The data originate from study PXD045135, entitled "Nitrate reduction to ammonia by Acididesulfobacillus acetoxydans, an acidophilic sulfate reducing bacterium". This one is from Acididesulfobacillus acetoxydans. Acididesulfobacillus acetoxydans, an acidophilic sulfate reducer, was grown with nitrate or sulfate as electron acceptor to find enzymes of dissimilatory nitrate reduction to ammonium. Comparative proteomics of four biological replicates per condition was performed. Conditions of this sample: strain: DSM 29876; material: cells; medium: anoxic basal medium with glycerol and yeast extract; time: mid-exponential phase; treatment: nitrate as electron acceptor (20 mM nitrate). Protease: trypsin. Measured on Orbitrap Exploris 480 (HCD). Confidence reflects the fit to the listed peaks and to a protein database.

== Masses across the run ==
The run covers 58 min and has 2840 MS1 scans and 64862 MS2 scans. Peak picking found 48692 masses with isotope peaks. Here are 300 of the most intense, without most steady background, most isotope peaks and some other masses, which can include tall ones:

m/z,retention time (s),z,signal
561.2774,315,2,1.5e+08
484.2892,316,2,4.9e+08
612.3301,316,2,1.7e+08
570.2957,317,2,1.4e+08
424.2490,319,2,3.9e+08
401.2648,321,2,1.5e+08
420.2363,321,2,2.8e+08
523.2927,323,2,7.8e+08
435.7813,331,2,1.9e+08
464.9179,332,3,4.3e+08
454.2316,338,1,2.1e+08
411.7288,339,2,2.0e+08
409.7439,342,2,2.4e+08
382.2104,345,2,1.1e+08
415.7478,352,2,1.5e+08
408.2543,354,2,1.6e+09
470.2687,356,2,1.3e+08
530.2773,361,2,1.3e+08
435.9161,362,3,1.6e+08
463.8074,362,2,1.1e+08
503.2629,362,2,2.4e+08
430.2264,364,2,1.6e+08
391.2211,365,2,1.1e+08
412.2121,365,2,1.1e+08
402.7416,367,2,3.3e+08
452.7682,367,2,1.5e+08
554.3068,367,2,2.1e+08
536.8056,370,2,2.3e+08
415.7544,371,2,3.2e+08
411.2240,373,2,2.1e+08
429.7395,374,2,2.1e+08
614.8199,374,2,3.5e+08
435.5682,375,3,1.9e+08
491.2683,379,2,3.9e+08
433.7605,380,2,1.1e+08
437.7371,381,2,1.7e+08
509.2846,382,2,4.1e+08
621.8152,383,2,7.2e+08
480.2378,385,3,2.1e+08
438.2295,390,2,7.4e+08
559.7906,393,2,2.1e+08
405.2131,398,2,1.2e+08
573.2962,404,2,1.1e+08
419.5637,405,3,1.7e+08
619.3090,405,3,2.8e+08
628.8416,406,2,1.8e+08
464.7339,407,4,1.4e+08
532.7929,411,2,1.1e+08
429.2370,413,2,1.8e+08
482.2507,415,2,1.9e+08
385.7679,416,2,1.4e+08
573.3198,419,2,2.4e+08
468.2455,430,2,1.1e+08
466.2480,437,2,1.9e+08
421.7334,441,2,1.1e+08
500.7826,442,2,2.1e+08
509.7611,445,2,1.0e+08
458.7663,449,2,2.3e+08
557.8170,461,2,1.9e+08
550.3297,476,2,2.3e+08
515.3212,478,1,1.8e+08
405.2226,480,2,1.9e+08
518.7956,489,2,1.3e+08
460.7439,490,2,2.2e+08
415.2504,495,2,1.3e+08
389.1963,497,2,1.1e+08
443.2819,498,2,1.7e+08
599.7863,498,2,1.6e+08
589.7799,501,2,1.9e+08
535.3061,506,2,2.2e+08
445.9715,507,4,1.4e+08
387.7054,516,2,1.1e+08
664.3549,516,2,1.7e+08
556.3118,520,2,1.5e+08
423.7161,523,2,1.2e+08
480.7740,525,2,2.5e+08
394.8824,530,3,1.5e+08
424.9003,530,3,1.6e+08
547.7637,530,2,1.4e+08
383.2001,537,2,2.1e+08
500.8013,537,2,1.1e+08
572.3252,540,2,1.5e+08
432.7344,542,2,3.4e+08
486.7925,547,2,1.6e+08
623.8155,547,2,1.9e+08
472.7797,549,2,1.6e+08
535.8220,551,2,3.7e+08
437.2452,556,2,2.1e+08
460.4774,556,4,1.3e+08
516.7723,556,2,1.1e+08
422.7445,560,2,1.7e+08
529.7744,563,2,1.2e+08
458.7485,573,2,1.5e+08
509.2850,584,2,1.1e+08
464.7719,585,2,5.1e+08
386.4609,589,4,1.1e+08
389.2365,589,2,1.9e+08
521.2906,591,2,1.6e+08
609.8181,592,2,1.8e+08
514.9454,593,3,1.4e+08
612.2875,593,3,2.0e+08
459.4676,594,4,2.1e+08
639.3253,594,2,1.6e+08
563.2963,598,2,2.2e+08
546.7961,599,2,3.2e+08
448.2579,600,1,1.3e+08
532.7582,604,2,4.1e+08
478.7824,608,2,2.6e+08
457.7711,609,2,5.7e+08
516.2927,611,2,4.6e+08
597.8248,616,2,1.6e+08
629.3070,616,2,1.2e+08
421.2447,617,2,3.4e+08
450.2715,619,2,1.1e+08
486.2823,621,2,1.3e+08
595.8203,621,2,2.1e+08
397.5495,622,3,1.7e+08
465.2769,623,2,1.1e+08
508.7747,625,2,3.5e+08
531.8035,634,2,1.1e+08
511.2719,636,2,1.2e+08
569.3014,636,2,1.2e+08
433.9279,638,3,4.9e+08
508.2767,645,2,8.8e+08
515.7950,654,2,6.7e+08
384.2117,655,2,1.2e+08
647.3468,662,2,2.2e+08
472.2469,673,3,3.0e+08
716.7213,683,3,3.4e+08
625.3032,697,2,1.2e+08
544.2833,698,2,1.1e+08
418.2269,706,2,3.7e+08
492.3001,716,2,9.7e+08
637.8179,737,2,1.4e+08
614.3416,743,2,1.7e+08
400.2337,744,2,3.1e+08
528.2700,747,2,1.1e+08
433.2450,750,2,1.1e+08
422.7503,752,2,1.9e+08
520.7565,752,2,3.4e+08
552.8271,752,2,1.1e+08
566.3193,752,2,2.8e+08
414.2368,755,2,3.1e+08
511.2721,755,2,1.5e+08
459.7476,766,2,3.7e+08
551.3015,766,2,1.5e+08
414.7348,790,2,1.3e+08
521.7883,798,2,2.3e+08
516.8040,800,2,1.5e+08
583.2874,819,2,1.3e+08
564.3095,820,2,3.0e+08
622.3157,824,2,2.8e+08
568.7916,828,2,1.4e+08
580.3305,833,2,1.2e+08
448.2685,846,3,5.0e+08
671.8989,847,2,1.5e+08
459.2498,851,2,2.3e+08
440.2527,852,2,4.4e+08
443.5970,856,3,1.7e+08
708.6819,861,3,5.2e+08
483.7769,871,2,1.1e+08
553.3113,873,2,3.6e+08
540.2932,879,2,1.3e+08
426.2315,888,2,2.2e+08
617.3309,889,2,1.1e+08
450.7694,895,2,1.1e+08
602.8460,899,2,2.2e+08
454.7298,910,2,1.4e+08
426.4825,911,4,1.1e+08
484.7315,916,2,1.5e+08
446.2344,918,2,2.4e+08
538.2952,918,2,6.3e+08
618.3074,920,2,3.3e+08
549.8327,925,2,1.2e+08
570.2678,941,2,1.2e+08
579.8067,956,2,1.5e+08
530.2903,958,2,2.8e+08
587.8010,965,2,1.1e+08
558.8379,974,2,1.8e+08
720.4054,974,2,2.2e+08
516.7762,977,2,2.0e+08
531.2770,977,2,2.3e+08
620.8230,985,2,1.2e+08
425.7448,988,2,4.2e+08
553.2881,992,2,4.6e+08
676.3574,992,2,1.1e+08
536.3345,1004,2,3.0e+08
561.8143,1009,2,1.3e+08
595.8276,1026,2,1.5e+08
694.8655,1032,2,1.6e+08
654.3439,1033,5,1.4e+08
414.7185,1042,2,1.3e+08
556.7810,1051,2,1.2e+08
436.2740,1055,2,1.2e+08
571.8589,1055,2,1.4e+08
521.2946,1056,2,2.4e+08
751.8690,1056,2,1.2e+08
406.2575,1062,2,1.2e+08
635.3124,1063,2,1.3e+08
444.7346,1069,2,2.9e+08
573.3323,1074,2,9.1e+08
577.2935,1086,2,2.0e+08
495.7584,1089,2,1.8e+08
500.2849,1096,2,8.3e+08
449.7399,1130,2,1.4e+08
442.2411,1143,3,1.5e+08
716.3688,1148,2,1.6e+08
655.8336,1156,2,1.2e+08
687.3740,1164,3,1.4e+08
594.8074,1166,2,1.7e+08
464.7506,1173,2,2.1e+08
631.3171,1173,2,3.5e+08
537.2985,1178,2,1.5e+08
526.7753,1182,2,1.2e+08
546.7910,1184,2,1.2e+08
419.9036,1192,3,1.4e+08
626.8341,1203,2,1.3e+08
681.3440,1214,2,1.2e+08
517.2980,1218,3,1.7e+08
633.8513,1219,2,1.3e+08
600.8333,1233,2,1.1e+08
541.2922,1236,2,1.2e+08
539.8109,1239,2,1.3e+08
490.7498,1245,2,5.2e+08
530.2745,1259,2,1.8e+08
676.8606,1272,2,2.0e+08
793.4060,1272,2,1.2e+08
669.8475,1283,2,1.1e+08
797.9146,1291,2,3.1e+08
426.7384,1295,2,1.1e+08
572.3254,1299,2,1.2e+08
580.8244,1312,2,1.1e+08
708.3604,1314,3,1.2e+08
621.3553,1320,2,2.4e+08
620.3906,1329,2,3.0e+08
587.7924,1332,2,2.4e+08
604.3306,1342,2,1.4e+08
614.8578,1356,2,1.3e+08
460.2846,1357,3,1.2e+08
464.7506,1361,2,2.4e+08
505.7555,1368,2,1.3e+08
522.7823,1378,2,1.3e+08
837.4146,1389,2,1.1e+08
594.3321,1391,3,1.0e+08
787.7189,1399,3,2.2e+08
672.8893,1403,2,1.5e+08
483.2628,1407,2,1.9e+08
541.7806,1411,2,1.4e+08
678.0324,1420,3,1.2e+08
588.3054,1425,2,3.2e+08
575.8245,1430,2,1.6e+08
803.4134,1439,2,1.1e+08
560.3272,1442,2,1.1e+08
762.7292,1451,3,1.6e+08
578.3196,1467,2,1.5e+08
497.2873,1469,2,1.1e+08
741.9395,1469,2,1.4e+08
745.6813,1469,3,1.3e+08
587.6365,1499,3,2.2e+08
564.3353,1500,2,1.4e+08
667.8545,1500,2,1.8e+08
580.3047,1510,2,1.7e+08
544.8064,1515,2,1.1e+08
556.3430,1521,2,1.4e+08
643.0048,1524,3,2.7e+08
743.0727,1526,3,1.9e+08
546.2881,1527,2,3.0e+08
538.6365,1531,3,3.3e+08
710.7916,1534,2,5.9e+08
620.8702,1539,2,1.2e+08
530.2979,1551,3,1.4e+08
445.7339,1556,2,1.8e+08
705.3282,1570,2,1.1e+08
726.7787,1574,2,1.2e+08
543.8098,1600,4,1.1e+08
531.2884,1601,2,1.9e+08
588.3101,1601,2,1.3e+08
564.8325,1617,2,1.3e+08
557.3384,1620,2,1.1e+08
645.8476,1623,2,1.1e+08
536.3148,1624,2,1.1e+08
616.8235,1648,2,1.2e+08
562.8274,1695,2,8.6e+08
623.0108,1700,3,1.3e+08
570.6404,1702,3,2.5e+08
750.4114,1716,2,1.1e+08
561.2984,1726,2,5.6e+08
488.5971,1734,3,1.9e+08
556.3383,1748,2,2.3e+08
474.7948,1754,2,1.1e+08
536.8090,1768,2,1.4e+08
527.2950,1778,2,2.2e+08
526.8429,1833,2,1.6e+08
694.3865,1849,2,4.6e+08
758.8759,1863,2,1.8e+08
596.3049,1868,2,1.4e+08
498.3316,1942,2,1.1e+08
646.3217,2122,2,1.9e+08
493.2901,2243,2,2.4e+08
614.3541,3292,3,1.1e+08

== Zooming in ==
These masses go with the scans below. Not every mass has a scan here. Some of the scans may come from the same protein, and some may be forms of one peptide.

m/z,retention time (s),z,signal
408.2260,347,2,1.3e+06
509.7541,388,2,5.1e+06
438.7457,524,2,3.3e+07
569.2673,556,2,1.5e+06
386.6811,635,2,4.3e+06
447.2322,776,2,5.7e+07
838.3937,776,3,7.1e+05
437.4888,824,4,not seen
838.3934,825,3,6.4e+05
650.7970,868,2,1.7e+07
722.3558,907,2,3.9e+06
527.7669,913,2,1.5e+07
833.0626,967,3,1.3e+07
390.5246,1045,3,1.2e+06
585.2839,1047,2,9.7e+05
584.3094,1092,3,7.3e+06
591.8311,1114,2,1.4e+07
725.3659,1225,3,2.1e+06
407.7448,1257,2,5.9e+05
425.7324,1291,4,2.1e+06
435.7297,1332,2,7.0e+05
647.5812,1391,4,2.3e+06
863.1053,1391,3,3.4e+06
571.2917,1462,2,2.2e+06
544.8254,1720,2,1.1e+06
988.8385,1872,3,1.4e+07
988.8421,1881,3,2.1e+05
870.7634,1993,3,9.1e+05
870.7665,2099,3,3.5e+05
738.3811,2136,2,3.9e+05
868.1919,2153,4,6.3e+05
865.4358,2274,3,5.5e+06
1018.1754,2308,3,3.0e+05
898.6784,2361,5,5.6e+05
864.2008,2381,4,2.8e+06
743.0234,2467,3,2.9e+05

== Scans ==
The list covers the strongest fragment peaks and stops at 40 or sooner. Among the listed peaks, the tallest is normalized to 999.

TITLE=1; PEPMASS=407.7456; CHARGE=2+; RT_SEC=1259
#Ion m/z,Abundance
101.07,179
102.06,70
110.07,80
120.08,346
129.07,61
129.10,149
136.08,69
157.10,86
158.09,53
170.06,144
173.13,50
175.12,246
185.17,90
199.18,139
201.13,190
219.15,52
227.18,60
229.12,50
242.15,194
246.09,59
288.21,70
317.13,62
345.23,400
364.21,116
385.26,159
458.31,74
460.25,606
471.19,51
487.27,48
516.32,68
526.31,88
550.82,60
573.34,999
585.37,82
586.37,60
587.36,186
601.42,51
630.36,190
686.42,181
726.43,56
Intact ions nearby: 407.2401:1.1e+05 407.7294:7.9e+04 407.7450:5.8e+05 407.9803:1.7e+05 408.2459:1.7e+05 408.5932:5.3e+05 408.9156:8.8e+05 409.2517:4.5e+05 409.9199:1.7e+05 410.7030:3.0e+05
ID: GAILDGLR, probability 99%
Protein: DNA-directed RNA polymerase (DEACI_0248, A0A8S0XCY8)
Annotation:
ion	m/z
y1	175.12
y2	288.21
y3	345.23
y4	460.25
y5	573.34
y6	686.42
b2	129.07
b3	242.15
y1-NH3	158.09
a2	101.07
internal IL-CO	199.18
internal LD-CO	201.13
internal IL	227.18
internal LD	229.12

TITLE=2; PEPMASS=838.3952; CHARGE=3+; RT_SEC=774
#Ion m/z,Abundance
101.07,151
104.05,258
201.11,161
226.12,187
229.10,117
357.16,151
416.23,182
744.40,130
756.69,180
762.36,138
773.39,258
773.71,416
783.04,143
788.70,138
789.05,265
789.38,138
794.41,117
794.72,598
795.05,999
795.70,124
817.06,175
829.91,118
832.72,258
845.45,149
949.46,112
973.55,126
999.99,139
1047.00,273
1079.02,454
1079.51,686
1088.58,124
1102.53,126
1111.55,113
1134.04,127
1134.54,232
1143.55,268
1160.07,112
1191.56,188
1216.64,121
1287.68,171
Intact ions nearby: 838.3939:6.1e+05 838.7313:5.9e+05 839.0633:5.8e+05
ID: MPQGTTYM[+15.9949]YHAQDKTLNTPGSR, probability 99%
Protein: nitrate reductase (quinone) (DEACI_1355, A0A8S0WF62)
Annotation:
ion	m/z
y4	416.23
y7	744.40
y8	845.45
y9	973.55
y10	1088.58
y11	1216.64
y12	1287.68
y14++	794.41
y16++	949.46
y17++	999.99
y19++	1079.02
y21++	1191.56
y21+++	794.72
b2	229.10
b3	357.16
y20-H2O++	1134.04
y20-NH3++	1134.54
a2	201.11
prec-CH4SO+++	817.06
prec-NH3+++	832.72
immonium Q	101.07
immonium M	104.05
y21+++ isotope	795.05
y19++ isotope	1079.51

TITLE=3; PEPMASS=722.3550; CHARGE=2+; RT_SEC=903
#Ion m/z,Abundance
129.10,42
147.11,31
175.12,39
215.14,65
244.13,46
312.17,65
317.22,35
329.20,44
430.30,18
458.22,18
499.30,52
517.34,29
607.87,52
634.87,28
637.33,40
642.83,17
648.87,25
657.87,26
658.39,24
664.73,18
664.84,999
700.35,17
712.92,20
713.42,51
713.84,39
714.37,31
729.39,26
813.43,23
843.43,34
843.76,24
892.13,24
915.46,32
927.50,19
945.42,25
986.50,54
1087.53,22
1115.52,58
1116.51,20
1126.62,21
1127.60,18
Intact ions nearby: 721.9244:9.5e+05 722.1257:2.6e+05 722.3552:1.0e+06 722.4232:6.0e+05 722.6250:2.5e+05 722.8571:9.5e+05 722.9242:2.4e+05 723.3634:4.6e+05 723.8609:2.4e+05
ID: DWRAGETEAVPGR, probability 99%
Protein: nitrate reductase (quinone) (DEACI_1355, A0A8S0WF62)
Annotation:
ion	m/z
y1	175.12
y3	329.20
y5	499.30
y7	729.39
y9	915.46
y10	986.50
y12++	664.84
b3	458.22
b8	945.42
b10	1115.52
y3-NH3	312.17
a10	1087.53
Another precursor seems to contribute: IDRENGKISLGLK/2 at m/z 721.92, with y1 147.11, y3 317.22, y4 430.30, y5 517.34, b7 813.43

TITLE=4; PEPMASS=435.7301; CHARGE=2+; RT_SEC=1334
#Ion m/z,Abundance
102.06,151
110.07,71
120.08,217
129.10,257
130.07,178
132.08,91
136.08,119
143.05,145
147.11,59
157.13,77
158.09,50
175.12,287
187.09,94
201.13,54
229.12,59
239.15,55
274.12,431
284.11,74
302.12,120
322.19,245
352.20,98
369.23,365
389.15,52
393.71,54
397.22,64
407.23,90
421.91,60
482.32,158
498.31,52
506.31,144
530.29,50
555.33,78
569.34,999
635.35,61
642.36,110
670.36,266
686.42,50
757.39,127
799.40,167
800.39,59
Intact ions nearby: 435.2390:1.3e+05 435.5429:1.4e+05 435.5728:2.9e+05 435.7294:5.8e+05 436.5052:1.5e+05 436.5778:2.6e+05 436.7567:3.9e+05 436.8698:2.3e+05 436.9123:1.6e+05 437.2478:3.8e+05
ID: DWSLPPR, probability 95%
Protein: nitrate reductase (quinone) (DEACI_1355, A0A8S0WF62)
Annotation:
ion	m/z
y1	175.12
y3	369.23
y4	482.32
y5	569.34
b2	302.12
b3	389.15
y1-NH3	158.09
y3-NH3	352.20
b2-H2O	284.11
a2	274.12
internal SL	201.13

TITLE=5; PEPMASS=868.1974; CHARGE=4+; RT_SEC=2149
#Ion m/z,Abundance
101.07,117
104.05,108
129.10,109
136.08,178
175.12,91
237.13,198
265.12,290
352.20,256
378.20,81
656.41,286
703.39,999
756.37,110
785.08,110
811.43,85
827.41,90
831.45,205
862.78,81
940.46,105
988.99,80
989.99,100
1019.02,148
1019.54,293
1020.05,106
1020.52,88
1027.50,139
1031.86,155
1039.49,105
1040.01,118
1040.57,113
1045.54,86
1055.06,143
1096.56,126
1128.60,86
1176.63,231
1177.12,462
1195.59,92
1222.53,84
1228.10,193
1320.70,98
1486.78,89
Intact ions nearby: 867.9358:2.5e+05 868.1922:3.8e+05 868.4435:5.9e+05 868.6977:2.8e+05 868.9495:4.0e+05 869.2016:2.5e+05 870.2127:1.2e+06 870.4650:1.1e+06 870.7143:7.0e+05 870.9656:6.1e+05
ID: TYLPGLSKDIVM[+15.9949]VPLMHDSPDELAQPFGQVR, probability 55% or other, probability 45%
Protein: nitrate reductase (quinone) (DEACI_1355, A0A8S0WF62), if the peptide is right
Annotation:
ion	m/z
y1	175.12
y6	703.39
y6++	352.20
y7	831.45
b2	265.12
b3	378.20
b22++	1228.10
a2	237.13
immonium Q	101.07
immonium M	104.05
immonium Y	136.08

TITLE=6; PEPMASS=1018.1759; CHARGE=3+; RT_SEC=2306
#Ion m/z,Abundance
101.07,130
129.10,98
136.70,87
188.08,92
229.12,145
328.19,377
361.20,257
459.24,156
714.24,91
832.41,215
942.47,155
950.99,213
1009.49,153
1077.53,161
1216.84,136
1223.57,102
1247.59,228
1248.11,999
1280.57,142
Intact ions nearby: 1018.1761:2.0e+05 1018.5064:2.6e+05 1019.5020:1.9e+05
ID: DIVMVPLMHDSPDELAQPFGQVRDWR via the M+1 peak, probability 35% or DIVMVPLMHDSPDELAQPFGQ[+0.9840]VRDWR, probability 10% or DIVMVPLMHDSPDELAQ[+0.9840]PFGQVRDWR, probability 10% or other, probability 45%
A deamidated peptide is hard to tell from a heavier isotope of the unmodified one.
Protein: nitrate reductase (quinone) (DEACI_1355, A0A8S0WF62), if the peptide is right
Annotation, taking the likeliest candidate:
ion	m/z
y2	361.20
y16++	950.99
y21++	1247.59
b2	229.12
b3	328.19
b4	459.24
y16-NH3++	942.47
immonium Q	101.07

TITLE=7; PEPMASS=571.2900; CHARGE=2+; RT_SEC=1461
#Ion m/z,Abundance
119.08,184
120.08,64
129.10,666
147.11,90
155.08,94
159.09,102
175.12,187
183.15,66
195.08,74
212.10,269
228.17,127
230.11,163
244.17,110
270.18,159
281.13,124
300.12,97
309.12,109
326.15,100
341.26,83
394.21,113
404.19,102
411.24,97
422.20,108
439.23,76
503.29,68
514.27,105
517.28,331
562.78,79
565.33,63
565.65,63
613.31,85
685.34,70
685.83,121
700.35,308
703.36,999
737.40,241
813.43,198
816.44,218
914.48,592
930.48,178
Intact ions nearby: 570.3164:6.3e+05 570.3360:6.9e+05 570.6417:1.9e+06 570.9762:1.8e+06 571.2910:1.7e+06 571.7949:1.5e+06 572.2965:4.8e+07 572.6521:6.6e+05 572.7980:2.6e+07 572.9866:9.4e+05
ID: GGPNIWLNDR, probability 90%
Protein: nitrate reductase (quinone) (DEACI_1355, A0A8S0WF62)
Annotation:
ion	m/z
y1	175.12
y3	404.19
y4	517.28
y5	703.36
y6	816.44
y7	930.48
y8++	514.27
b3	212.10
b4	326.15
b5	439.23
b4-NH3	309.12
b5-NH3	422.20
a5	411.24
prec-NH3++	562.78
internal GP	155.08
immonium W	159.09

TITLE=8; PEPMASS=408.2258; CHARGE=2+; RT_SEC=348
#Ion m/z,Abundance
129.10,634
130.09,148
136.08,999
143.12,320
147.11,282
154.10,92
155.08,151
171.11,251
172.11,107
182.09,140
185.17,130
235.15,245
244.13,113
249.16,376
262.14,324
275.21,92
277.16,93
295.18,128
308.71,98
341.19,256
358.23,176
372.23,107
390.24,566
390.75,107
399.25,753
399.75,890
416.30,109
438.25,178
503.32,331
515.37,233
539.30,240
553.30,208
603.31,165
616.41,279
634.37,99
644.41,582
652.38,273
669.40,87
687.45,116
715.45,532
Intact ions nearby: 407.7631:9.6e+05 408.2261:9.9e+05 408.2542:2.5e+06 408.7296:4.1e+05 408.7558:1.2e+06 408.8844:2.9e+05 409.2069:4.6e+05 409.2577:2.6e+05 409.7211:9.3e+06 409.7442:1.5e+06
ID: YLTPHGK, probability 99%
Protein: nitrate reductase (quinone) (DEACI_1355, A0A8S0WF62)
Annotation:
ion	m/z
y1	147.11
y3	341.19
y4	438.25
y5	539.30
y6	652.38
b2	277.16
y1-H2O	129.10
y1-NH3	130.09
y6-H2O	634.37
a2	249.16
immonium Y	136.08

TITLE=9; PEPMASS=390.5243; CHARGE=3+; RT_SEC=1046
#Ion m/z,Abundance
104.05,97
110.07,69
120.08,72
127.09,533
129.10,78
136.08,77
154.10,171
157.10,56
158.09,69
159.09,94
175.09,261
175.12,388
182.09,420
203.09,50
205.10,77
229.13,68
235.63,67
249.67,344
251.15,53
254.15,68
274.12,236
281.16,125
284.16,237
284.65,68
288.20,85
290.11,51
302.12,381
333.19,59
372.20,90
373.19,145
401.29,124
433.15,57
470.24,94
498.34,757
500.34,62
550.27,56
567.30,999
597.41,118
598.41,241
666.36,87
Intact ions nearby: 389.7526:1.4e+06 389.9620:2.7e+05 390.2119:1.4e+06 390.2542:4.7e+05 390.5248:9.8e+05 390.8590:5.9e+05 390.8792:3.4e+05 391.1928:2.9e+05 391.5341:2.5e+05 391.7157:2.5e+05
ID: AMDWVPHSAR, probability 99%
Protein: DNA-directed RNA polymerase (DEACI_0248, A0A8S0XCY8)
Annotation:
ion	m/z
y1	175.12
y3	333.19
y4	470.24
y4++	235.63
y5	567.30
y5++	284.16
y6	666.36
b2	203.09
y1-NH3	158.09
y2-NH3	229.13
y5-NH3	550.27
a2	175.09
a3	290.11
internal MDW	433.15
immonium M	104.05
immonium H	110.07
immonium W	159.09

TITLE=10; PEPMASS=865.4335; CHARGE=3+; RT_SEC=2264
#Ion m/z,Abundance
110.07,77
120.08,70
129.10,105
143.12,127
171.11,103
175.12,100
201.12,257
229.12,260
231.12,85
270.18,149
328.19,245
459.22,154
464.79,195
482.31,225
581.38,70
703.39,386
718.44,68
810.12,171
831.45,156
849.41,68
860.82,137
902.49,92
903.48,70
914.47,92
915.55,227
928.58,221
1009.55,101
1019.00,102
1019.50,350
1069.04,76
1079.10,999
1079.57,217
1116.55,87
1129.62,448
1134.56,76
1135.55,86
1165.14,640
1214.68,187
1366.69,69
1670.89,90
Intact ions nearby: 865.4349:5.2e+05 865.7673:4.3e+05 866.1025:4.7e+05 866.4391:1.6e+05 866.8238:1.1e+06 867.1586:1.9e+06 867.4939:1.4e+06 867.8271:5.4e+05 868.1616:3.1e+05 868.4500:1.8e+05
ID: DIVMVPLMHDSPDELAQPFGQVR, probability 90%
Protein: nitrate reductase (quinone) (DEACI_1355, A0A8S0WF62)
Annotation:
ion	m/z
y1	175.12
y6	703.39
y7	831.45
y8	902.49
y18++	1019.00
b2	229.12
b3	328.19
a2	201.12
immonium H	110.07
immonium F	120.08

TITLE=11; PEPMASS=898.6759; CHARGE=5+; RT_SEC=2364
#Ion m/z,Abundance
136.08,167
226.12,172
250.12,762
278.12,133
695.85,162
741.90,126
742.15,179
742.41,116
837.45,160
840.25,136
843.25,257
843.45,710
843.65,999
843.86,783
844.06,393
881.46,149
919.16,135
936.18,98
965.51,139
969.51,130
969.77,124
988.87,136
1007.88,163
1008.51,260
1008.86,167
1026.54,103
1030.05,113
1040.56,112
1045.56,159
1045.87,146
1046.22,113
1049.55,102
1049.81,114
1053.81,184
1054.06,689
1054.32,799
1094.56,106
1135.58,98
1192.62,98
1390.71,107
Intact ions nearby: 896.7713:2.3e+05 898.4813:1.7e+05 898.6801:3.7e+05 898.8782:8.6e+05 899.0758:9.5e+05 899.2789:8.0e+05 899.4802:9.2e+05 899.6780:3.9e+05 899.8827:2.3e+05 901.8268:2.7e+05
ID: NYPQIYEKFTALGPLLEKNPLGAHGISFPAQEQYEELKR, probability 90%
Protein: nitrate reductase (quinone) (DEACI_1355, A0A8S0WF62)
Annotation:
ion	m/z
y6	837.45
y7	965.51
y8	1094.56
y11	1390.71
y11++	695.85
y20++	1135.58
y21++	1192.62
y26+++	988.87
y27+++	1007.88
y28+++	1045.56
y37^5	843.25
b2	278.12
a2	250.12
immonium Y	136.08
y37^5 isotope	843.45
y37^5 2nd isotope	843.65
y37^5 3rd isotope	843.86

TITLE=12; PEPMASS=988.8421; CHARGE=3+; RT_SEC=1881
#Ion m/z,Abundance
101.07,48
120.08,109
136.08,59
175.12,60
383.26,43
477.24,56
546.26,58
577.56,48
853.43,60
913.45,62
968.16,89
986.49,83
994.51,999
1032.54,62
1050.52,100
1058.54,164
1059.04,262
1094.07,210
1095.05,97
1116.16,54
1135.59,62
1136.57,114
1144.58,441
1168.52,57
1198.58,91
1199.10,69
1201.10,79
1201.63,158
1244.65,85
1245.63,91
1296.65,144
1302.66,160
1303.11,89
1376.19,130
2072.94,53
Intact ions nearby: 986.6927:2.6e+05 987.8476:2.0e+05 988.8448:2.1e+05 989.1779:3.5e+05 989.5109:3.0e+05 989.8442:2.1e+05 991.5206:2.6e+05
ID: LTFDSITAQPGQAISSPIFSGNTEGNRR, probability 90%
Protein: nitrate reductase (quinone) (DEACI_1355, A0A8S0WF62)
Annotation:
ion	m/z
y1	175.12
y16++	853.43
y19++	994.51
y20++	1058.54
y21++	1094.07
y22++	1144.58
y23++	1201.10
y24++	1244.65
b4	477.24
y22-H2O++	1135.59
b5-H2O	546.26
immonium Q	101.07
immonium F	120.08
y20++ isotope	1059.04

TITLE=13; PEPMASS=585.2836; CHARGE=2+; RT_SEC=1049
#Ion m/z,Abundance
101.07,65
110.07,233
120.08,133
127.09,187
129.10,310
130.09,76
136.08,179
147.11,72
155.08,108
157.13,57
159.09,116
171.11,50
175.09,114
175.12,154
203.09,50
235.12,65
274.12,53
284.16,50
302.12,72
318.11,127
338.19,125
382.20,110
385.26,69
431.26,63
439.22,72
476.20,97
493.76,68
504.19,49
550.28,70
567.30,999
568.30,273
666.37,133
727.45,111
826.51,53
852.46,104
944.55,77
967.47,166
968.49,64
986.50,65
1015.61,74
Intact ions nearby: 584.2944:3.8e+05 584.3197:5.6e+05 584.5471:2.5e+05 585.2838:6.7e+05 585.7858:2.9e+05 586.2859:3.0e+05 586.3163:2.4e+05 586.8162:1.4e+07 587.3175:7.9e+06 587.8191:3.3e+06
Same neutral mass as scan 9, at another charge and at about the same time. Recurring here: scan 9's b2, y1, y5, y5++ and y6.
ID: AMDWVPHSAR, probability 99%
Protein: DNA-directed RNA polymerase (DEACI_0248, A0A8S0XCY8)
Annotation:
ion	m/z
y1	175.12
y5	567.30
y5++	284.16
y6	666.37
y7	852.46
b2	203.09
b3	318.11
b4	504.19
y5-NH3	550.28
a2	175.09
a4	476.20
internal PH	235.12
internal DW-CO	274.12
internal DW	302.12
immonium H	110.07
immonium W	159.09

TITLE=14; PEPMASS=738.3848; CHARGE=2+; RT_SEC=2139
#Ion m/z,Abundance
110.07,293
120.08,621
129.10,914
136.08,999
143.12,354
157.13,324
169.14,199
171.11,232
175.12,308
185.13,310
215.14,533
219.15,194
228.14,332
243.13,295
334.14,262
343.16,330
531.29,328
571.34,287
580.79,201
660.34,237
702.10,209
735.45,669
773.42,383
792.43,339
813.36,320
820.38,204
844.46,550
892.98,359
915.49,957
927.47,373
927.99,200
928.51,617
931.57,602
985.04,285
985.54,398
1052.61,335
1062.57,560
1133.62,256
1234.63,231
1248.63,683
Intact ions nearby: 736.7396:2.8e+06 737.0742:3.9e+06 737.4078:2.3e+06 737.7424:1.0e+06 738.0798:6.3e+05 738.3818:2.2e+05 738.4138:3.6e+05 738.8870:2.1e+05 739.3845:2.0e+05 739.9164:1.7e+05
ID: VQDAFAALEGELGR, probability 99%
Protein: DNA-directed RNA polymerase (DEACI_0248, A0A8S0XCY8)
Annotation:
ion	m/z
y1	175.12
y5	531.29
y6	660.34
y7	773.42
y8	844.46
y9	915.49
y10	1062.57
y11	1133.62
y12	1248.63
b2	228.14
b3	343.16
b9-H2O	927.47
immonium F	120.08

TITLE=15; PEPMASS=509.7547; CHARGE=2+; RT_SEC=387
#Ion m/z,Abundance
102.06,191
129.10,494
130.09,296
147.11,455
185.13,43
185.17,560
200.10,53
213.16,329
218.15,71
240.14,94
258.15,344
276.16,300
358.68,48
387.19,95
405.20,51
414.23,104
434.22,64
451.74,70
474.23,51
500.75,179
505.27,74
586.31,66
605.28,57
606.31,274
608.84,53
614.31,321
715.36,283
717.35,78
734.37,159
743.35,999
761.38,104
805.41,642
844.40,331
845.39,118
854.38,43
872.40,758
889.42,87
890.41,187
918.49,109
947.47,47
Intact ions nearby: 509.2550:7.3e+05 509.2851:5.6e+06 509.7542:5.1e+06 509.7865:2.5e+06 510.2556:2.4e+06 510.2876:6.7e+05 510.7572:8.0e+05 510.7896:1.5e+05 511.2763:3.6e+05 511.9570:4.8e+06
ID: AWRAEEEK, probability 99%
Protein: nitrate reductase (quinone) (DEACI_1355, A0A8S0WF62)
Annotation:
ion	m/z
y1	147.11
y2	276.16
y3	405.20
y5	605.28
y6	761.38
y7	947.47
y7++	474.23
b3	414.23
b5	614.31
b6	743.35
b7	872.40
y1-H2O	129.10
y1-NH3	130.09
y2-H2O	258.15
y3-H2O	387.19
b7-H2O	854.38
a5	586.31
a6	715.36
a7	844.40
prec-H2O++	500.75
immonium E	102.06
Another precursor seems to contribute: VLAQTASEAK/2 at m/z 509.28, with b2 213.16, y2 218.15, y4 434.22, y5 505.27, y6 606.31, y7 734.37, y8 805.41

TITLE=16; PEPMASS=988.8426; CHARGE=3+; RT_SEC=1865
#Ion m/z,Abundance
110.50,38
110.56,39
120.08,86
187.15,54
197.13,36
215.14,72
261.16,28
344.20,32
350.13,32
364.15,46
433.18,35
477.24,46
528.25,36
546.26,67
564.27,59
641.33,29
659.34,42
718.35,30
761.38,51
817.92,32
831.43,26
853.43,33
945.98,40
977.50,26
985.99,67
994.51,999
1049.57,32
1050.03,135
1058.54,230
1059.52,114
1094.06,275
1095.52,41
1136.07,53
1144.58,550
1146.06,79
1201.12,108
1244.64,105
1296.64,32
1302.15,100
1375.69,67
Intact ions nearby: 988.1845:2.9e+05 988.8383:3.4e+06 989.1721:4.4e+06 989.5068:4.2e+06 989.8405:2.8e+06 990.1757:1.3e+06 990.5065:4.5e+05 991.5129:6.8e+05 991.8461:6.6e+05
The same precursor as scan 12 and at about the same time. The peaks in common include that scan's b4, y16++, y19++, y20++, y21++, y22++, y23++ and y24++.
ID: LTFDSITAQPGQAISSPIFSGNTEGNRR, probability 90%
Protein: nitrate reductase (quinone) (DEACI_1355, A0A8S0WF62)
Annotation:
ion	m/z
y14++	761.38
y15++	817.92
y16++	853.43
y18++	945.98
y19++	994.51
y20++	1058.54
y21++	1094.06
y22++	1144.58
y23++	1201.12
y24++	1244.64
y25++	1302.15
y26++	1375.69
b2	215.14
b4	477.24
b5	564.27
b9	977.50
y19-NH3++	985.99
y20-NH3++	1050.03
y22-NH3++	1136.07
b2-H2O	197.13
b3-H2O	344.20
b5-H2O	546.26
b6-H2O	659.34
b8-H2O	831.43
a2	187.15
internal IF	261.16
internal FDS	350.13
internal TFD	364.15
immonium F	120.08

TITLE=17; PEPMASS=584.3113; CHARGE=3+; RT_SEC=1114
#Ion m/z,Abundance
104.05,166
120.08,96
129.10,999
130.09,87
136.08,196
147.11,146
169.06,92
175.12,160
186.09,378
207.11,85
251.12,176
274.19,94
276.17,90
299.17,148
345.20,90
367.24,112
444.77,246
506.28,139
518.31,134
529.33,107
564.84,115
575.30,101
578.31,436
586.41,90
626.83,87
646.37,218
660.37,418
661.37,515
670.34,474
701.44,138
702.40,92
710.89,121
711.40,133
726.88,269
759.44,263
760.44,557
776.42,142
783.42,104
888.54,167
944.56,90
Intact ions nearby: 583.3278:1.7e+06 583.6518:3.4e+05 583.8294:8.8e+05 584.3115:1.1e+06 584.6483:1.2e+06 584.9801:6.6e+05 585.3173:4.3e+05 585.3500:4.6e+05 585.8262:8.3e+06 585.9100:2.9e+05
ID: ANLISSSGKGHEYFLK, probability 90%
Protein: nitrate reductase (quinone) (DEACI_1355, A0A8S0WF62)
Annotation:
ion	m/z
y1	147.11
y11++	626.83
y12++	670.34
y13++	726.88
y14++	783.42
b2	186.09
b3	299.17
y1-H2O	129.10
y1-NH3	130.09
b2-NH3	169.06
prec-H2O+++	578.31
immonium F	120.08
immonium Y	136.08

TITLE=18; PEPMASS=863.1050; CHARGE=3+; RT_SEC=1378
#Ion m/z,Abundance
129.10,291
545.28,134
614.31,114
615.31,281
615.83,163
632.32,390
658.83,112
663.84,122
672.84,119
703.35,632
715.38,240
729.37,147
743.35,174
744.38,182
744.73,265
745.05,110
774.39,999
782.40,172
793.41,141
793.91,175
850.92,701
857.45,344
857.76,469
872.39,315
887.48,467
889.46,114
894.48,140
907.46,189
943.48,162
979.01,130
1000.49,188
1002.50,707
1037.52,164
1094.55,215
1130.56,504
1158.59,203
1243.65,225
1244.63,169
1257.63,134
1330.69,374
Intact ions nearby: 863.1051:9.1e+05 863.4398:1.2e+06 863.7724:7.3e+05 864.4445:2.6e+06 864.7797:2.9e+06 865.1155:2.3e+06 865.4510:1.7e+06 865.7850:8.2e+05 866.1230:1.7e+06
Relative to scan 15, the neutral mass is about 1568.80 Da heavier. Shared peaks include scan 15's b5, b6 and b7.
ID: AWRAEEEKTGVSLQDIAASQAGNR, probability 99%
Protein: nitrate reductase (quinone) (DEACI_1355, A0A8S0WF62)
Annotation:
ion	m/z
y5	545.28
y6	632.32
y7	703.35
y8	774.39
y9	887.48
y10	1002.50
y11	1130.56
y12	1243.65
y13	1330.69
y14++	715.38
b5	614.31
b6	743.35
b7	872.39
b8	1000.49
b11	1257.63
b12++	672.84
b13++	729.37
b14++	793.41
b15++	850.92
b16++	907.46
b12-H2O++	663.84
b14++ isotope	793.91

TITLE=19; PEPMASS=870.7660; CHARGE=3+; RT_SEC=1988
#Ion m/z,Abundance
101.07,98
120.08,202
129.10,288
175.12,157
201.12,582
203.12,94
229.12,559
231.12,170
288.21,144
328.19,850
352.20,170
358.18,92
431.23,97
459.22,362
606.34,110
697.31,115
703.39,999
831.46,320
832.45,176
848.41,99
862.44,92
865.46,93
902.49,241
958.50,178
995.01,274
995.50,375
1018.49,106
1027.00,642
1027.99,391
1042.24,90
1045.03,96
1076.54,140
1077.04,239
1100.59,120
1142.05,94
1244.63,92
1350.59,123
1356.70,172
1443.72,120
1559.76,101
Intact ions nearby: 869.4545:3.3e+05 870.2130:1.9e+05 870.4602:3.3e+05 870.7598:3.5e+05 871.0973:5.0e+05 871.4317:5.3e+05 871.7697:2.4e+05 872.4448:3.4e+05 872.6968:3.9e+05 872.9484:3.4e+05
Relative to scan 10, this peptide measures about 16.00 Da heavier. Recurring here: that scan's b2, b3, y1, y6, y7 and y8. Shifted by that mass, divided by the ion's charge: scan 10's y18++ to 1027.00.
ID: DIVMVPLM[+15.9949]HDSPDELAQPFGQVR, probability 99%
Protein: nitrate reductase (quinone) (DEACI_1355, A0A8S0WF62)
Annotation:
ion	m/z
y1	175.12
y5	606.34
y6	703.39
y6++	352.20
y7	831.46
y8	902.49
y12	1356.70
y13	1443.72
y15++	848.41
y18++	1027.00
y19++	1076.54
y20++	1142.05
b2	229.12
b3	328.19
y18-NH3++	1018.49
a2	201.12
internal VM-CO	203.12
internal VM	231.12
internal PLM[+15.9949]	358.18
immonium Q	101.07
immonium F	120.08
y19++ isotope	1077.04

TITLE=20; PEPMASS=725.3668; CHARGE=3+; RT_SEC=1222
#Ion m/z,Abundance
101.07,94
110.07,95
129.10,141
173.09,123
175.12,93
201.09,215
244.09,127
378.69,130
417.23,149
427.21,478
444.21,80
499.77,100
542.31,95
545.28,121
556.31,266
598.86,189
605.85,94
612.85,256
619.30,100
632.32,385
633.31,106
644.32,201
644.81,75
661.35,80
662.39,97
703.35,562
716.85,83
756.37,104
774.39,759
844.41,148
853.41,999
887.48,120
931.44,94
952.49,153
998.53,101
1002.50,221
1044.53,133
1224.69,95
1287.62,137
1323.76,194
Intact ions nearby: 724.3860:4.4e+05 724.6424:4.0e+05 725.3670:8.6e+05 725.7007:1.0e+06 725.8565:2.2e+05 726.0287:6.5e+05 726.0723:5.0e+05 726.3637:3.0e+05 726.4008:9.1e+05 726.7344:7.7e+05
Relative to scan 18, this peptide measures about 413.21 Da lighter. Shared peaks include scan 18's y5, y6, y7, y8, y9 and y10. Moved by the same mass, divided by the ion's charge: that scan's b5 to 201.09 (b2 here), b11 to 844.41 (b8 here), b15++ to 644.32 (b12++ here).
ID: AEEEKTGVSLQDIAASQAGNR, probability 99%
Protein: nitrate reductase (quinone) (DEACI_1355, A0A8S0WF62)
Annotation:
ion	m/z
y1	175.12
y4	417.23
y5	545.28
y6	632.32
y7	703.35
y8	774.39
y9	887.48
y10	1002.50
b2	201.09
b8	844.41
b9	931.44
b10	1044.53
b12	1287.62
b12++	644.32
y8-H2O	756.37
a2	173.09
internal QD	244.09
internal SLQD	444.21
immonium Q	101.07

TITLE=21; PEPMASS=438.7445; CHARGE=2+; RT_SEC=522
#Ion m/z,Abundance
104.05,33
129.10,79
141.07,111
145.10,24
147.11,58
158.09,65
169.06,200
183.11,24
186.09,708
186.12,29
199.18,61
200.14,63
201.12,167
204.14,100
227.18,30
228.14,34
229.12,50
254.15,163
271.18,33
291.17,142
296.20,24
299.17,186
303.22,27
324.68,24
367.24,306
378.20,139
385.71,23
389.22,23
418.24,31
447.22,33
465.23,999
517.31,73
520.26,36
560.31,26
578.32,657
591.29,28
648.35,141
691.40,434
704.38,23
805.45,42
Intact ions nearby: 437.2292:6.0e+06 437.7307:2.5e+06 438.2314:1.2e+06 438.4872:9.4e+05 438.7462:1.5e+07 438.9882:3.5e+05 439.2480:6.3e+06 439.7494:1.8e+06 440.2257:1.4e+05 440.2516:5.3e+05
Against scan 17, the neutral mass is about 874.44 Da lighter. Shared peaks include scan 17's b2, b3 and y1.
ID: ANLISSSGK, probability 99%
Protein: nitrate reductase (quinone) (DEACI_1355, A0A8S0WF62)
Annotation:
ion	m/z
y1	147.11
y2	204.14
y3	291.17
y4	378.20
y5	465.23
y6	578.32
y7	691.40
y8	805.45
b2	186.09
b3	299.17
y1-H2O	129.10
y2-H2O	186.12
y5-H2O	447.22
y6-H2O	560.31
b2-NH3	169.06
a2	158.09
a3	271.18
internal IS-H2O	183.11
internal LI-CO	199.18
internal NL-CO	200.14
internal IS	201.12
internal LI	227.18
internal NL	228.14

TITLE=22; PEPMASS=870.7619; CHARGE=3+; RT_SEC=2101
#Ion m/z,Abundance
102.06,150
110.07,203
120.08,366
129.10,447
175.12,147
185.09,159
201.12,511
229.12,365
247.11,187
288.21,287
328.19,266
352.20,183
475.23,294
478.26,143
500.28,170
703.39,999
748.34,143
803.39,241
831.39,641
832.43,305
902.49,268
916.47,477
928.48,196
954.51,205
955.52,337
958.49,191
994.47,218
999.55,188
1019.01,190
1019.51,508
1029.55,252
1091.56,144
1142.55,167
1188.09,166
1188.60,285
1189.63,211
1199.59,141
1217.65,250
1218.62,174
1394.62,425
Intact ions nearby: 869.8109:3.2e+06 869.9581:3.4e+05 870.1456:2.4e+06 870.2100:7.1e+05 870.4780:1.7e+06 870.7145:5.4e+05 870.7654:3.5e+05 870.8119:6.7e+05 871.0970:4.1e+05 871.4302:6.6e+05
Same precursor as scan 19, but 2 min later. A modification may sit on another residue here, which would move the fragments between the two sites. The peaks in common include scan 19's b2, b3, y1, y6, y6++ and y8.
ID: DIVM[+15.9949]VPLMHDSPDELAQPFGQVR, probability 90%
Protein: nitrate reductase (quinone) (DEACI_1355, A0A8S0WF62)
Annotation:
ion	m/z
y1	175.12
y6	703.39
y6++	352.20
y8	902.49
y18++	1019.01
y22+++	832.43
b2	229.12
b3	328.19
b4	475.23
b18-NH3++	994.47
a2	201.12
immonium E	102.06
immonium H	110.07
immonium F	120.08

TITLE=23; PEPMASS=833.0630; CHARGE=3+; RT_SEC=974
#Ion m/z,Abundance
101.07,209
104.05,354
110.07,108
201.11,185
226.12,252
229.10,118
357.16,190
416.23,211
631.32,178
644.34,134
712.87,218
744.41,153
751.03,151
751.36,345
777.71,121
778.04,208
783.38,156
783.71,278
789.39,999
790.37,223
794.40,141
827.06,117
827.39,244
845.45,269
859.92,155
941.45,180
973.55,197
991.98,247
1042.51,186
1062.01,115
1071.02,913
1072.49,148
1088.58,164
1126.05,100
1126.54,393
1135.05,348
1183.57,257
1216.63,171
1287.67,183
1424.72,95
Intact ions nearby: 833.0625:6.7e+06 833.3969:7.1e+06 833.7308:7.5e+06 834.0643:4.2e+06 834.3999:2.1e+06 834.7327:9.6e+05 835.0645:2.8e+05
Compared with scan 2, the neutral mass is about 16.00 Da lighter. Shared peaks include scan 2's y4, y7, y8, y9, y10, y11, y12 and y14++. Shifted by that mass, divided by the ion's charge: scan 2's y16++ to 941.45, y17++ to 991.98, y19++ to 1071.02, y21++ to 1183.57, y21+++ to 789.39.
ID: MPQGTTYMYHAQDKTLNTPGSR, probability 99%
Protein: nitrate reductase (quinone) (DEACI_1355, A0A8S0WF62)
Annotation:
ion	m/z
y4	416.23
y6	631.32
y7	744.41
y8	845.45
y9	973.55
y10	1088.58
y11	1216.63
y12	1287.67
y12++	644.34
y13	1424.72
y13++	712.87
y14++	794.40
y15++	859.92
y16++	941.45
y17++	991.98
y18++	1042.51
y19++	1071.02
y20++	1135.05
y21++	1183.57
y21+++	789.39
b2	229.10
b3	357.16
y19-H2O++	1062.01
y20-NH3++	1126.54
a2	201.11
prec-H2O+++	827.06
prec-NH3+++	827.39
internal PQ	226.12
immonium Q	101.07
immonium M	104.05
immonium H	110.07

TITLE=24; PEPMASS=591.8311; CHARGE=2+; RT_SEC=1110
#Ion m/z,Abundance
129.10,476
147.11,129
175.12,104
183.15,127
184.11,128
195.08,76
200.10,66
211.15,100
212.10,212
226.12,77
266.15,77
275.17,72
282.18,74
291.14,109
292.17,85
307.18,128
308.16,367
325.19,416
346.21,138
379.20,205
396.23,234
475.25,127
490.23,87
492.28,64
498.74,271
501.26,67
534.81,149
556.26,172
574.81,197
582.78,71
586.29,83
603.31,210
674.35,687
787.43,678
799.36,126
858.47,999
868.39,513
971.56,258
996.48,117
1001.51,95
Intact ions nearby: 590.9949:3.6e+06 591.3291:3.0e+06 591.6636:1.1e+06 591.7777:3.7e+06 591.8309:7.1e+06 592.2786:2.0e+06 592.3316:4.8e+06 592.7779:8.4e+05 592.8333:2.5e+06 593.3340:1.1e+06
ID: NPLALAQEAQK, probability 99%
Protein: nitrate reductase (quinone) (DEACI_1355, A0A8S0WF62)
Annotation:
ion	m/z
y1	147.11
y2	275.17
y3	346.21
y4	475.25
y5	603.31
y6	674.35
y7	787.43
y8	858.47
y9	971.56
y10++	534.81
b2	212.10
b3	325.19
b4	396.23
y1-H2O	129.10
y5-NH3	586.29
b2-NH3	195.08
b3-H2O	307.18
b3-NH3	308.16
b4-NH3	379.20
b5-NH3	492.28
a2	184.11
internal PL-CO	183.15
internal AQ	200.10
internal PL	211.15
internal PLA	282.18

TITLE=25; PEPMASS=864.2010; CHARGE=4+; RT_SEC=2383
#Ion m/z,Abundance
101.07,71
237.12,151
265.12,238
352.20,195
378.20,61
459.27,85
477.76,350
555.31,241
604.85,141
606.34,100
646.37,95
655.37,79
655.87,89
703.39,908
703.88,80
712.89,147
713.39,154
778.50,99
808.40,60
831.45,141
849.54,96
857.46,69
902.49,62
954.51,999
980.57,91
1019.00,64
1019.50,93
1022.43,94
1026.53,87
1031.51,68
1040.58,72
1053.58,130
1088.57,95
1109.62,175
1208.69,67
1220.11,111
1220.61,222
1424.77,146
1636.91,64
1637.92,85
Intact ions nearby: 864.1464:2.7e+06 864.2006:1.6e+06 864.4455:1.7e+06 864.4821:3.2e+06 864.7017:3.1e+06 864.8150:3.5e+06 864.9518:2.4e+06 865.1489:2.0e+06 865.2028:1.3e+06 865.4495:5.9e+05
Compared with scan 10, this peptide measures about 859.50 Da heavier. The peaks in common include that scan's y6, y7, y8 and y18++.
ID: TYLPGLSKDIVMVPLMHDSPDELAQPFGQVR, probability 90%
Protein: nitrate reductase (quinone) (DEACI_1355, A0A8S0WF62)
Annotation:
ion	m/z
y4	459.27
y5	606.34
y6	703.39
y6++	352.20
y7	831.45
y8	902.49
y18++	1019.00
b2	265.12
b3	378.20
b22++	1220.11
a2	237.12
immonium Q	101.07
y18++ isotope	1019.50
b22++ isotope	1220.61
Another precursor seems to contribute: VVNRPVIAMEVTDIVPPWNEAIK/3 at m/z 864.14, with b7 778.50, y7 857.46, y8 954.51, b9 980.57, y9 1053.58, b10 1109.62, b11 1208.69, b13 1424.77, b15 1636.91

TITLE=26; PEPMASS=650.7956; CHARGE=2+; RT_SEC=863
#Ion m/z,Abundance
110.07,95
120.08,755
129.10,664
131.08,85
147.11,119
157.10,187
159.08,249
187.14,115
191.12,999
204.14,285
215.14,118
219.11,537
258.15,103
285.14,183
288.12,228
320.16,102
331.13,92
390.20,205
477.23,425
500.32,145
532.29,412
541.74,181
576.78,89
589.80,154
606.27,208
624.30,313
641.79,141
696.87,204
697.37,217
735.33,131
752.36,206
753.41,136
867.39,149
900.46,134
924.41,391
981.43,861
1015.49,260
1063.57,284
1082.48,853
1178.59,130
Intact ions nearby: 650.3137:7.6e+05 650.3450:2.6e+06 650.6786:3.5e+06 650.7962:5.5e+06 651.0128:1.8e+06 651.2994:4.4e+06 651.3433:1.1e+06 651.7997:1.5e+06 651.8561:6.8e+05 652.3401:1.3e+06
ID: AFTGGDQFSGEGK, probability 99%
Protein: nitrate reductase (quinone) (DEACI_1355, A0A8S0WF62)
Annotation:
ion	m/z
y1	147.11
y2	204.14
y4	390.20
y5	477.23
y6	624.30
y7	752.36
y8	867.39
y9	924.41
y10	981.43
y11	1082.48
y11++	541.74
b2	219.11
b3	320.16
y1-H2O	129.10
y7-NH3	735.33
y12-H2O++	606.27
a2	191.12
prec-H2O++	641.79
internal TG-CO	131.08
internal TG	159.08
internal TGGD	331.13
immonium F	120.08
Another precursor seems to contribute: GVTGEITIDPNTHNPQKK/3 at m/z 650.34, with b2 157.10, b3 258.15, y4 500.32, y9 1063.57, y10 1178.59

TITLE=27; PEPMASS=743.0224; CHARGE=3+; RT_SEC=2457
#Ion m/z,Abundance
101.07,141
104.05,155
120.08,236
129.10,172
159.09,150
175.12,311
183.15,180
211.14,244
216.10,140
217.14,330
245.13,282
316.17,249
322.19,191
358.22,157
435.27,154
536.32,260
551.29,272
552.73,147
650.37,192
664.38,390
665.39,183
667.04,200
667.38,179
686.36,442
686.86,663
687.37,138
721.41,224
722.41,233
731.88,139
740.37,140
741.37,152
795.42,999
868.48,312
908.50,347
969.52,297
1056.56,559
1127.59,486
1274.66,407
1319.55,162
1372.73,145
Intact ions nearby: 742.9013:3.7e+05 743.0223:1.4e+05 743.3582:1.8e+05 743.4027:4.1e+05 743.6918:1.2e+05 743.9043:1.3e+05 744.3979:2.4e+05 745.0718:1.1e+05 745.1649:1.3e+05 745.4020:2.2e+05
ID: WNIHSMYGDSQIMQTLFR, probability 90%
Protein: nitrate reductase (quinone) (DEACI_1355, A0A8S0WF62)
Annotation:
ion	m/z
y1	175.12
y2	322.19
y3	435.27
y4	536.32
y5	664.38
y6	795.42
y7	908.50
b9++	552.73
b11	1319.55
immonium Q	101.07
immonium M	104.05
immonium F	120.08
immonium W	159.09
Another precursor seems to contribute: IPFASTFAVFATGR/2 at m/z 742.90, with b2 211.14, b3 358.22, y5 551.29, y9 969.52, y10 1056.56, y11 1127.59, y12 1274.66

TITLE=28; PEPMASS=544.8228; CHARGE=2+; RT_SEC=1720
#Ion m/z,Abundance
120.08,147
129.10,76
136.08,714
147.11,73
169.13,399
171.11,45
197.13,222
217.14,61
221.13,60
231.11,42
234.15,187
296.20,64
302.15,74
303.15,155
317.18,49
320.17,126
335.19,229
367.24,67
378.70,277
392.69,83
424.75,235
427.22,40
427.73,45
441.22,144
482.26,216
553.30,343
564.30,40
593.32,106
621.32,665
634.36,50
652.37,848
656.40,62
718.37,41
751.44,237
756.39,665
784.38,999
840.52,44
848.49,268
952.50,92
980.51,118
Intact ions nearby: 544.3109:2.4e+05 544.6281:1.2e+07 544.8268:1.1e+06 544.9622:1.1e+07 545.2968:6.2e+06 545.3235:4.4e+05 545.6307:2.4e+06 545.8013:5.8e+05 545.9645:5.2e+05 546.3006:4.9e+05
ID: FTALGPLLEK, probability 90%
Protein: nitrate reductase (quinone) (DEACI_1355, A0A8S0WF62)
Annotation:
ion	m/z
y1	147.11
y6	656.40
y8	840.52
y1-H2O	129.10
b2-H2O	231.11
b3-H2O	302.15
a2	221.13
immonium F	120.08
Another precursor seems to contribute: YRPFGYPVVAFTSK/3 at m/z 544.63, with y2 234.15, b2 320.17, y3 335.19, y4 482.26, y5 553.30, b4 564.30, b5 621.32, y6 652.37, y7 751.44, b6 784.38, y8 848.49

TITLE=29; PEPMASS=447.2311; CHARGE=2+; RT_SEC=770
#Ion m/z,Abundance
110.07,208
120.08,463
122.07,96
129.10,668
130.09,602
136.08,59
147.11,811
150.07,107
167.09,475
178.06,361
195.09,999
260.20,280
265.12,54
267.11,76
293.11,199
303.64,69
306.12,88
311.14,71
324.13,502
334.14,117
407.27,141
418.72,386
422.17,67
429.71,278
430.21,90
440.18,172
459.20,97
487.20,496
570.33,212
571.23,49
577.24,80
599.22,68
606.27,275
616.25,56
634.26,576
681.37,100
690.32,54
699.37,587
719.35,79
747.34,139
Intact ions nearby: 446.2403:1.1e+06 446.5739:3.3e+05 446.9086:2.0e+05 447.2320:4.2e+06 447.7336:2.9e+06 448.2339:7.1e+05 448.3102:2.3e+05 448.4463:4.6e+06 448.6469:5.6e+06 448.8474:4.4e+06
ID: GHEYFLK, probability 99%
Protein: nitrate reductase (quinone) (DEACI_1355, A0A8S0WF62)
Annotation:
ion	m/z
y1	147.11
y2	260.20
y3	407.27
y4	570.33
y5	699.37
y6++	418.72
b2	195.09
b3	324.13
b4	487.20
b5	634.26
b6	747.34
y1-H2O	129.10
y1-NH3	130.09
y5-H2O	681.37
b3-H2O	306.12
a2	167.09
a4	459.20
a5	606.27
a6	719.35
internal EY-CO	265.12
internal HE	267.11
internal EY	293.11
internal YF	311.14
internal EYF-H2O	422.17
internal EYF	440.18
internal HEYF	577.24
immonium H	110.07
immonium F	120.08
immonium Y	136.08

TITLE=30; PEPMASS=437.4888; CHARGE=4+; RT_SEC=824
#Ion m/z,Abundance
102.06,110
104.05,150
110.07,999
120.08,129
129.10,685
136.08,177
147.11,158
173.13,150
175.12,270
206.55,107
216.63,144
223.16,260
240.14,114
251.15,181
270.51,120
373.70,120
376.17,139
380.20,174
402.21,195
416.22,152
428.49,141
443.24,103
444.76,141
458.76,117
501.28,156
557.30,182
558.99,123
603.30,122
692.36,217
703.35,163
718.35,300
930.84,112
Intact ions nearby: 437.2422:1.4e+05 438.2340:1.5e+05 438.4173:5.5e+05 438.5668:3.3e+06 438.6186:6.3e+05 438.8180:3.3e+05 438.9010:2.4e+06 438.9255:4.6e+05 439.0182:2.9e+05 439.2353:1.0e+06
ID: HLLGTSHGLLGNDREK, probability 99%
Protein: nitrate reductase (quinone) (DEACI_1355, A0A8S0WF62)
Annotation:
ion	m/z
y1	147.11
y3++	216.63
y6	718.35
y7++	416.22
y9++	501.28
y10+++	380.20
y13++	692.36
b2	251.15
b7++	373.70
b8++	402.21
b9++	458.76
y1-H2O	129.10
a2	223.16
immonium E	102.06
immonium H	110.07

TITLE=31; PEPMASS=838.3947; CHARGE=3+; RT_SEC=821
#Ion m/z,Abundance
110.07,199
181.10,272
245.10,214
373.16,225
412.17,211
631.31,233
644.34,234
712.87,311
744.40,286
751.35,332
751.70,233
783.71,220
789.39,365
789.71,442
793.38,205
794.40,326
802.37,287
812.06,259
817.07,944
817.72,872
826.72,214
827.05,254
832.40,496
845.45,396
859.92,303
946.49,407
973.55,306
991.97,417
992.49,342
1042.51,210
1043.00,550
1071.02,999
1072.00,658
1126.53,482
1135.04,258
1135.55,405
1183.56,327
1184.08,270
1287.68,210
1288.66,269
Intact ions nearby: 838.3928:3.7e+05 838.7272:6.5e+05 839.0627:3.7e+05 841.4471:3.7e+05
Same precursor as scan 2. A modification may sit on another residue here, which would move the fragments between the two sites. Shared peaks include that scan's y7, y8, y9, y12 and y14++.
ID: M[+15.9949]PQGTTYMYHAQDKTLNTPGSR, probability 99%
Protein: nitrate reductase (quinone) (DEACI_1355, A0A8S0WF62)
Annotation:
ion	m/z
y6	631.31
y7	744.40
y8	845.45
y9	973.55
y12	1287.68
y12++	644.34
y13++	712.87
y14++	794.40
y15++	859.92
y17++	991.97
y18++	1042.51
y19++	1071.02
y20++	1135.04
y21++	1183.56
b2	245.10
b3	373.16
b20++	1126.53
b2-CH4SO	181.10
b4-H2O	412.17
prec-H2O+++	832.40
immonium H	110.07
y20++ isotope	1135.55

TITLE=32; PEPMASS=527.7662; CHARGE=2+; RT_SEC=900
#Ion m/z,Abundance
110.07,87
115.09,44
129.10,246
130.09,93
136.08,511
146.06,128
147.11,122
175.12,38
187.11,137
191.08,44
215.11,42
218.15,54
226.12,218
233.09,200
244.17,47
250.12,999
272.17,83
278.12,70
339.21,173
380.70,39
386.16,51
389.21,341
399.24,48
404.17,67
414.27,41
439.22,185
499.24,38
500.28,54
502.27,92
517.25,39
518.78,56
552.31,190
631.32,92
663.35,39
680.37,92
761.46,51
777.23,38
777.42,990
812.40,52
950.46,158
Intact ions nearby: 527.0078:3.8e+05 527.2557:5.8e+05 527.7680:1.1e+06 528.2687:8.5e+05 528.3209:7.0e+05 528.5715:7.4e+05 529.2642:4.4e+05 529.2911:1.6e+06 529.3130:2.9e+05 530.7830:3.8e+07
ID: NYPQIYEK, probability 99%
Protein: nitrate reductase (quinone) (DEACI_1355, A0A8S0WF62)
Annotation:
ion	m/z
y1	147.11
y3	439.22
y4	552.31
y5	680.37
y6	777.42
y6++	389.21
b2	278.12
y1-H2O	129.10
y1-NH3	130.09
y6-NH3++	380.70
a2	250.12
internal PQ	226.12
internal PQI	339.21
internal YPQI	502.27
internal PQIYE	631.32
immonium Y	136.08

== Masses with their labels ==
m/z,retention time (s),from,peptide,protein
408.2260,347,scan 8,YLTPHGK,nitrate reductase (quinone) (A0A8S0WF62)
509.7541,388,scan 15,AWRAEEEK,nitrate reductase (quinone) (A0A8S0WF62)
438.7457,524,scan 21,ANLISSSGK,nitrate reductase (quinone) (A0A8S0WF62)
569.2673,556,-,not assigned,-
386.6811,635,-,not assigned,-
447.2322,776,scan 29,GHEYFLK,nitrate reductase (quinone) (A0A8S0WF62)
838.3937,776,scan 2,MPQGTTYM[+15.9949]YHAQDKTLNTPGSR,nitrate reductase (quinone) (A0A8S0WF62)
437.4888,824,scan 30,HLLGTSHGLLGNDREK,nitrate reductase (quinone) (A0A8S0WF62)
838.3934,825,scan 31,M[+15.9949]PQGTTYMYHAQDKTLNTPGSR,nitrate reductase (quinone) (A0A8S0WF62)
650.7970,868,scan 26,AFTGGDQFSGEGK,nitrate reductase (quinone) (A0A8S0WF62)
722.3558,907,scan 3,DWRAGETEAVPGR,nitrate reductase (quinone) (A0A8S0WF62)
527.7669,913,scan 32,NYPQIYEK,nitrate reductase (quinone) (A0A8S0WF62)
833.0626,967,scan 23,MPQGTTYMYHAQDKTLNTPGSR,nitrate reductase (quinone) (A0A8S0WF62)
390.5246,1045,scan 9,AMDWVPHSAR,DNA-directed RNA polymerase (A0A8S0XCY8)
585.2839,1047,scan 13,AMDWVPHSAR,DNA-directed RNA polymerase (A0A8S0XCY8)
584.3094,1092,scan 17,ANLISSSGKGHEYFLK,nitrate reductase (quinone) (A0A8S0WF62)
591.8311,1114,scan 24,NPLALAQEAQK,nitrate reductase (quinone) (A0A8S0WF62)
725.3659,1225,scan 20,AEEEKTGVSLQDIAASQAGNR,nitrate reductase (quinone) (A0A8S0WF62)
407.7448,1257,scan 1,GAILDGLR,DNA-directed RNA polymerase (A0A8S0XCY8)
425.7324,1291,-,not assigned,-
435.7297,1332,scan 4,DWSLPPR,nitrate reductase (quinone) (A0A8S0WF62)
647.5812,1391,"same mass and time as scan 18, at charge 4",AWRAEEEKTGVSLQDIAASQAGNR,nitrate reductase (quinone) (A0A8S0WF62)
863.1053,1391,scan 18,AWRAEEEKTGVSLQDIAASQAGNR,nitrate reductase (quinone) (A0A8S0WF62)
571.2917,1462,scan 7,GGPNIWLNDR,nitrate reductase (quinone) (A0A8S0WF62)
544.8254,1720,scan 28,FTALGPLLEK,nitrate reductase (quinone) (A0A8S0WF62)
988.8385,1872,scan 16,LTFDSITAQPGQAISSPIFSGNTEGNRR,nitrate reductase (quinone) (A0A8S0WF62)
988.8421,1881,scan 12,LTFDSITAQPGQAISSPIFSGNTEGNRR,nitrate reductase (quinone) (A0A8S0WF62)
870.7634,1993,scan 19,DIVMVPLM[+15.9949]HDSPDELAQPFGQVR,nitrate reductase (quinone) (A0A8S0WF62)
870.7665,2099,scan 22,DIVM[+15.9949]VPLMHDSPDELAQPFGQVR,nitrate reductase (quinone) (A0A8S0WF62)
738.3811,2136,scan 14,VQDAFAALEGELGR,DNA-directed RNA polymerase (A0A8S0XCY8)
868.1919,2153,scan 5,TYLPGLSKDIVM[+15.9949]VPLMHDSPDELAQPFGQVR (uncertain),"nitrate reductase (quinone) (A0A8S0WF62), if the peptide is right"
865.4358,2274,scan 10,DIVMVPLMHDSPDELAQPFGQVR,nitrate reductase (quinone) (A0A8S0WF62)
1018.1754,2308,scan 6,DIVMVPLMHDSPDELAQPFGQVRDWR via the M+1 peak (only a guess),"nitrate reductase (quinone) (A0A8S0WF62), if the peptide is right"
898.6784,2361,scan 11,NYPQIYEKFTALGPLLEKNPLGAHGISFPAQEQYEELKR,nitrate reductase (quinone) (A0A8S0WF62)
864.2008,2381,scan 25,TYLPGLSKDIVMVPLMHDSPDELAQPFGQVR,nitrate reductase (quinone) (A0A8S0WF62)
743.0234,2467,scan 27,WNIHSMYGDSQIMQTLFR,nitrate reductase (quinone) (A0A8S0WF62)

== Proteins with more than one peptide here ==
- Scans 1, 9, 13 and 14: 3 peptides of DNA-directed RNA polymerase (DEACI_0248, A0A8S0XCY8). These scans cover residues 84-101 and 107-120 of its 255 residues.
- Scans 2, 3, 4, 7, 8, 10, 11, 12, 15, 16, 17, 18, 19, 20, 21, 22, 23, 24, 25, 26, 27, 28, 29, 30, 31 and 32: 21 peptides of nitrate reductase (quinone) (DEACI_1355, A0A8S0WF62). These scans cover residues 587-593, 653-663, 707-738, 829-872, 883-921, 963-1014, 1062-1074, 1081-1115 and 1147-1168 of its 1228 residues. Scans 5 and 6 may belong here too.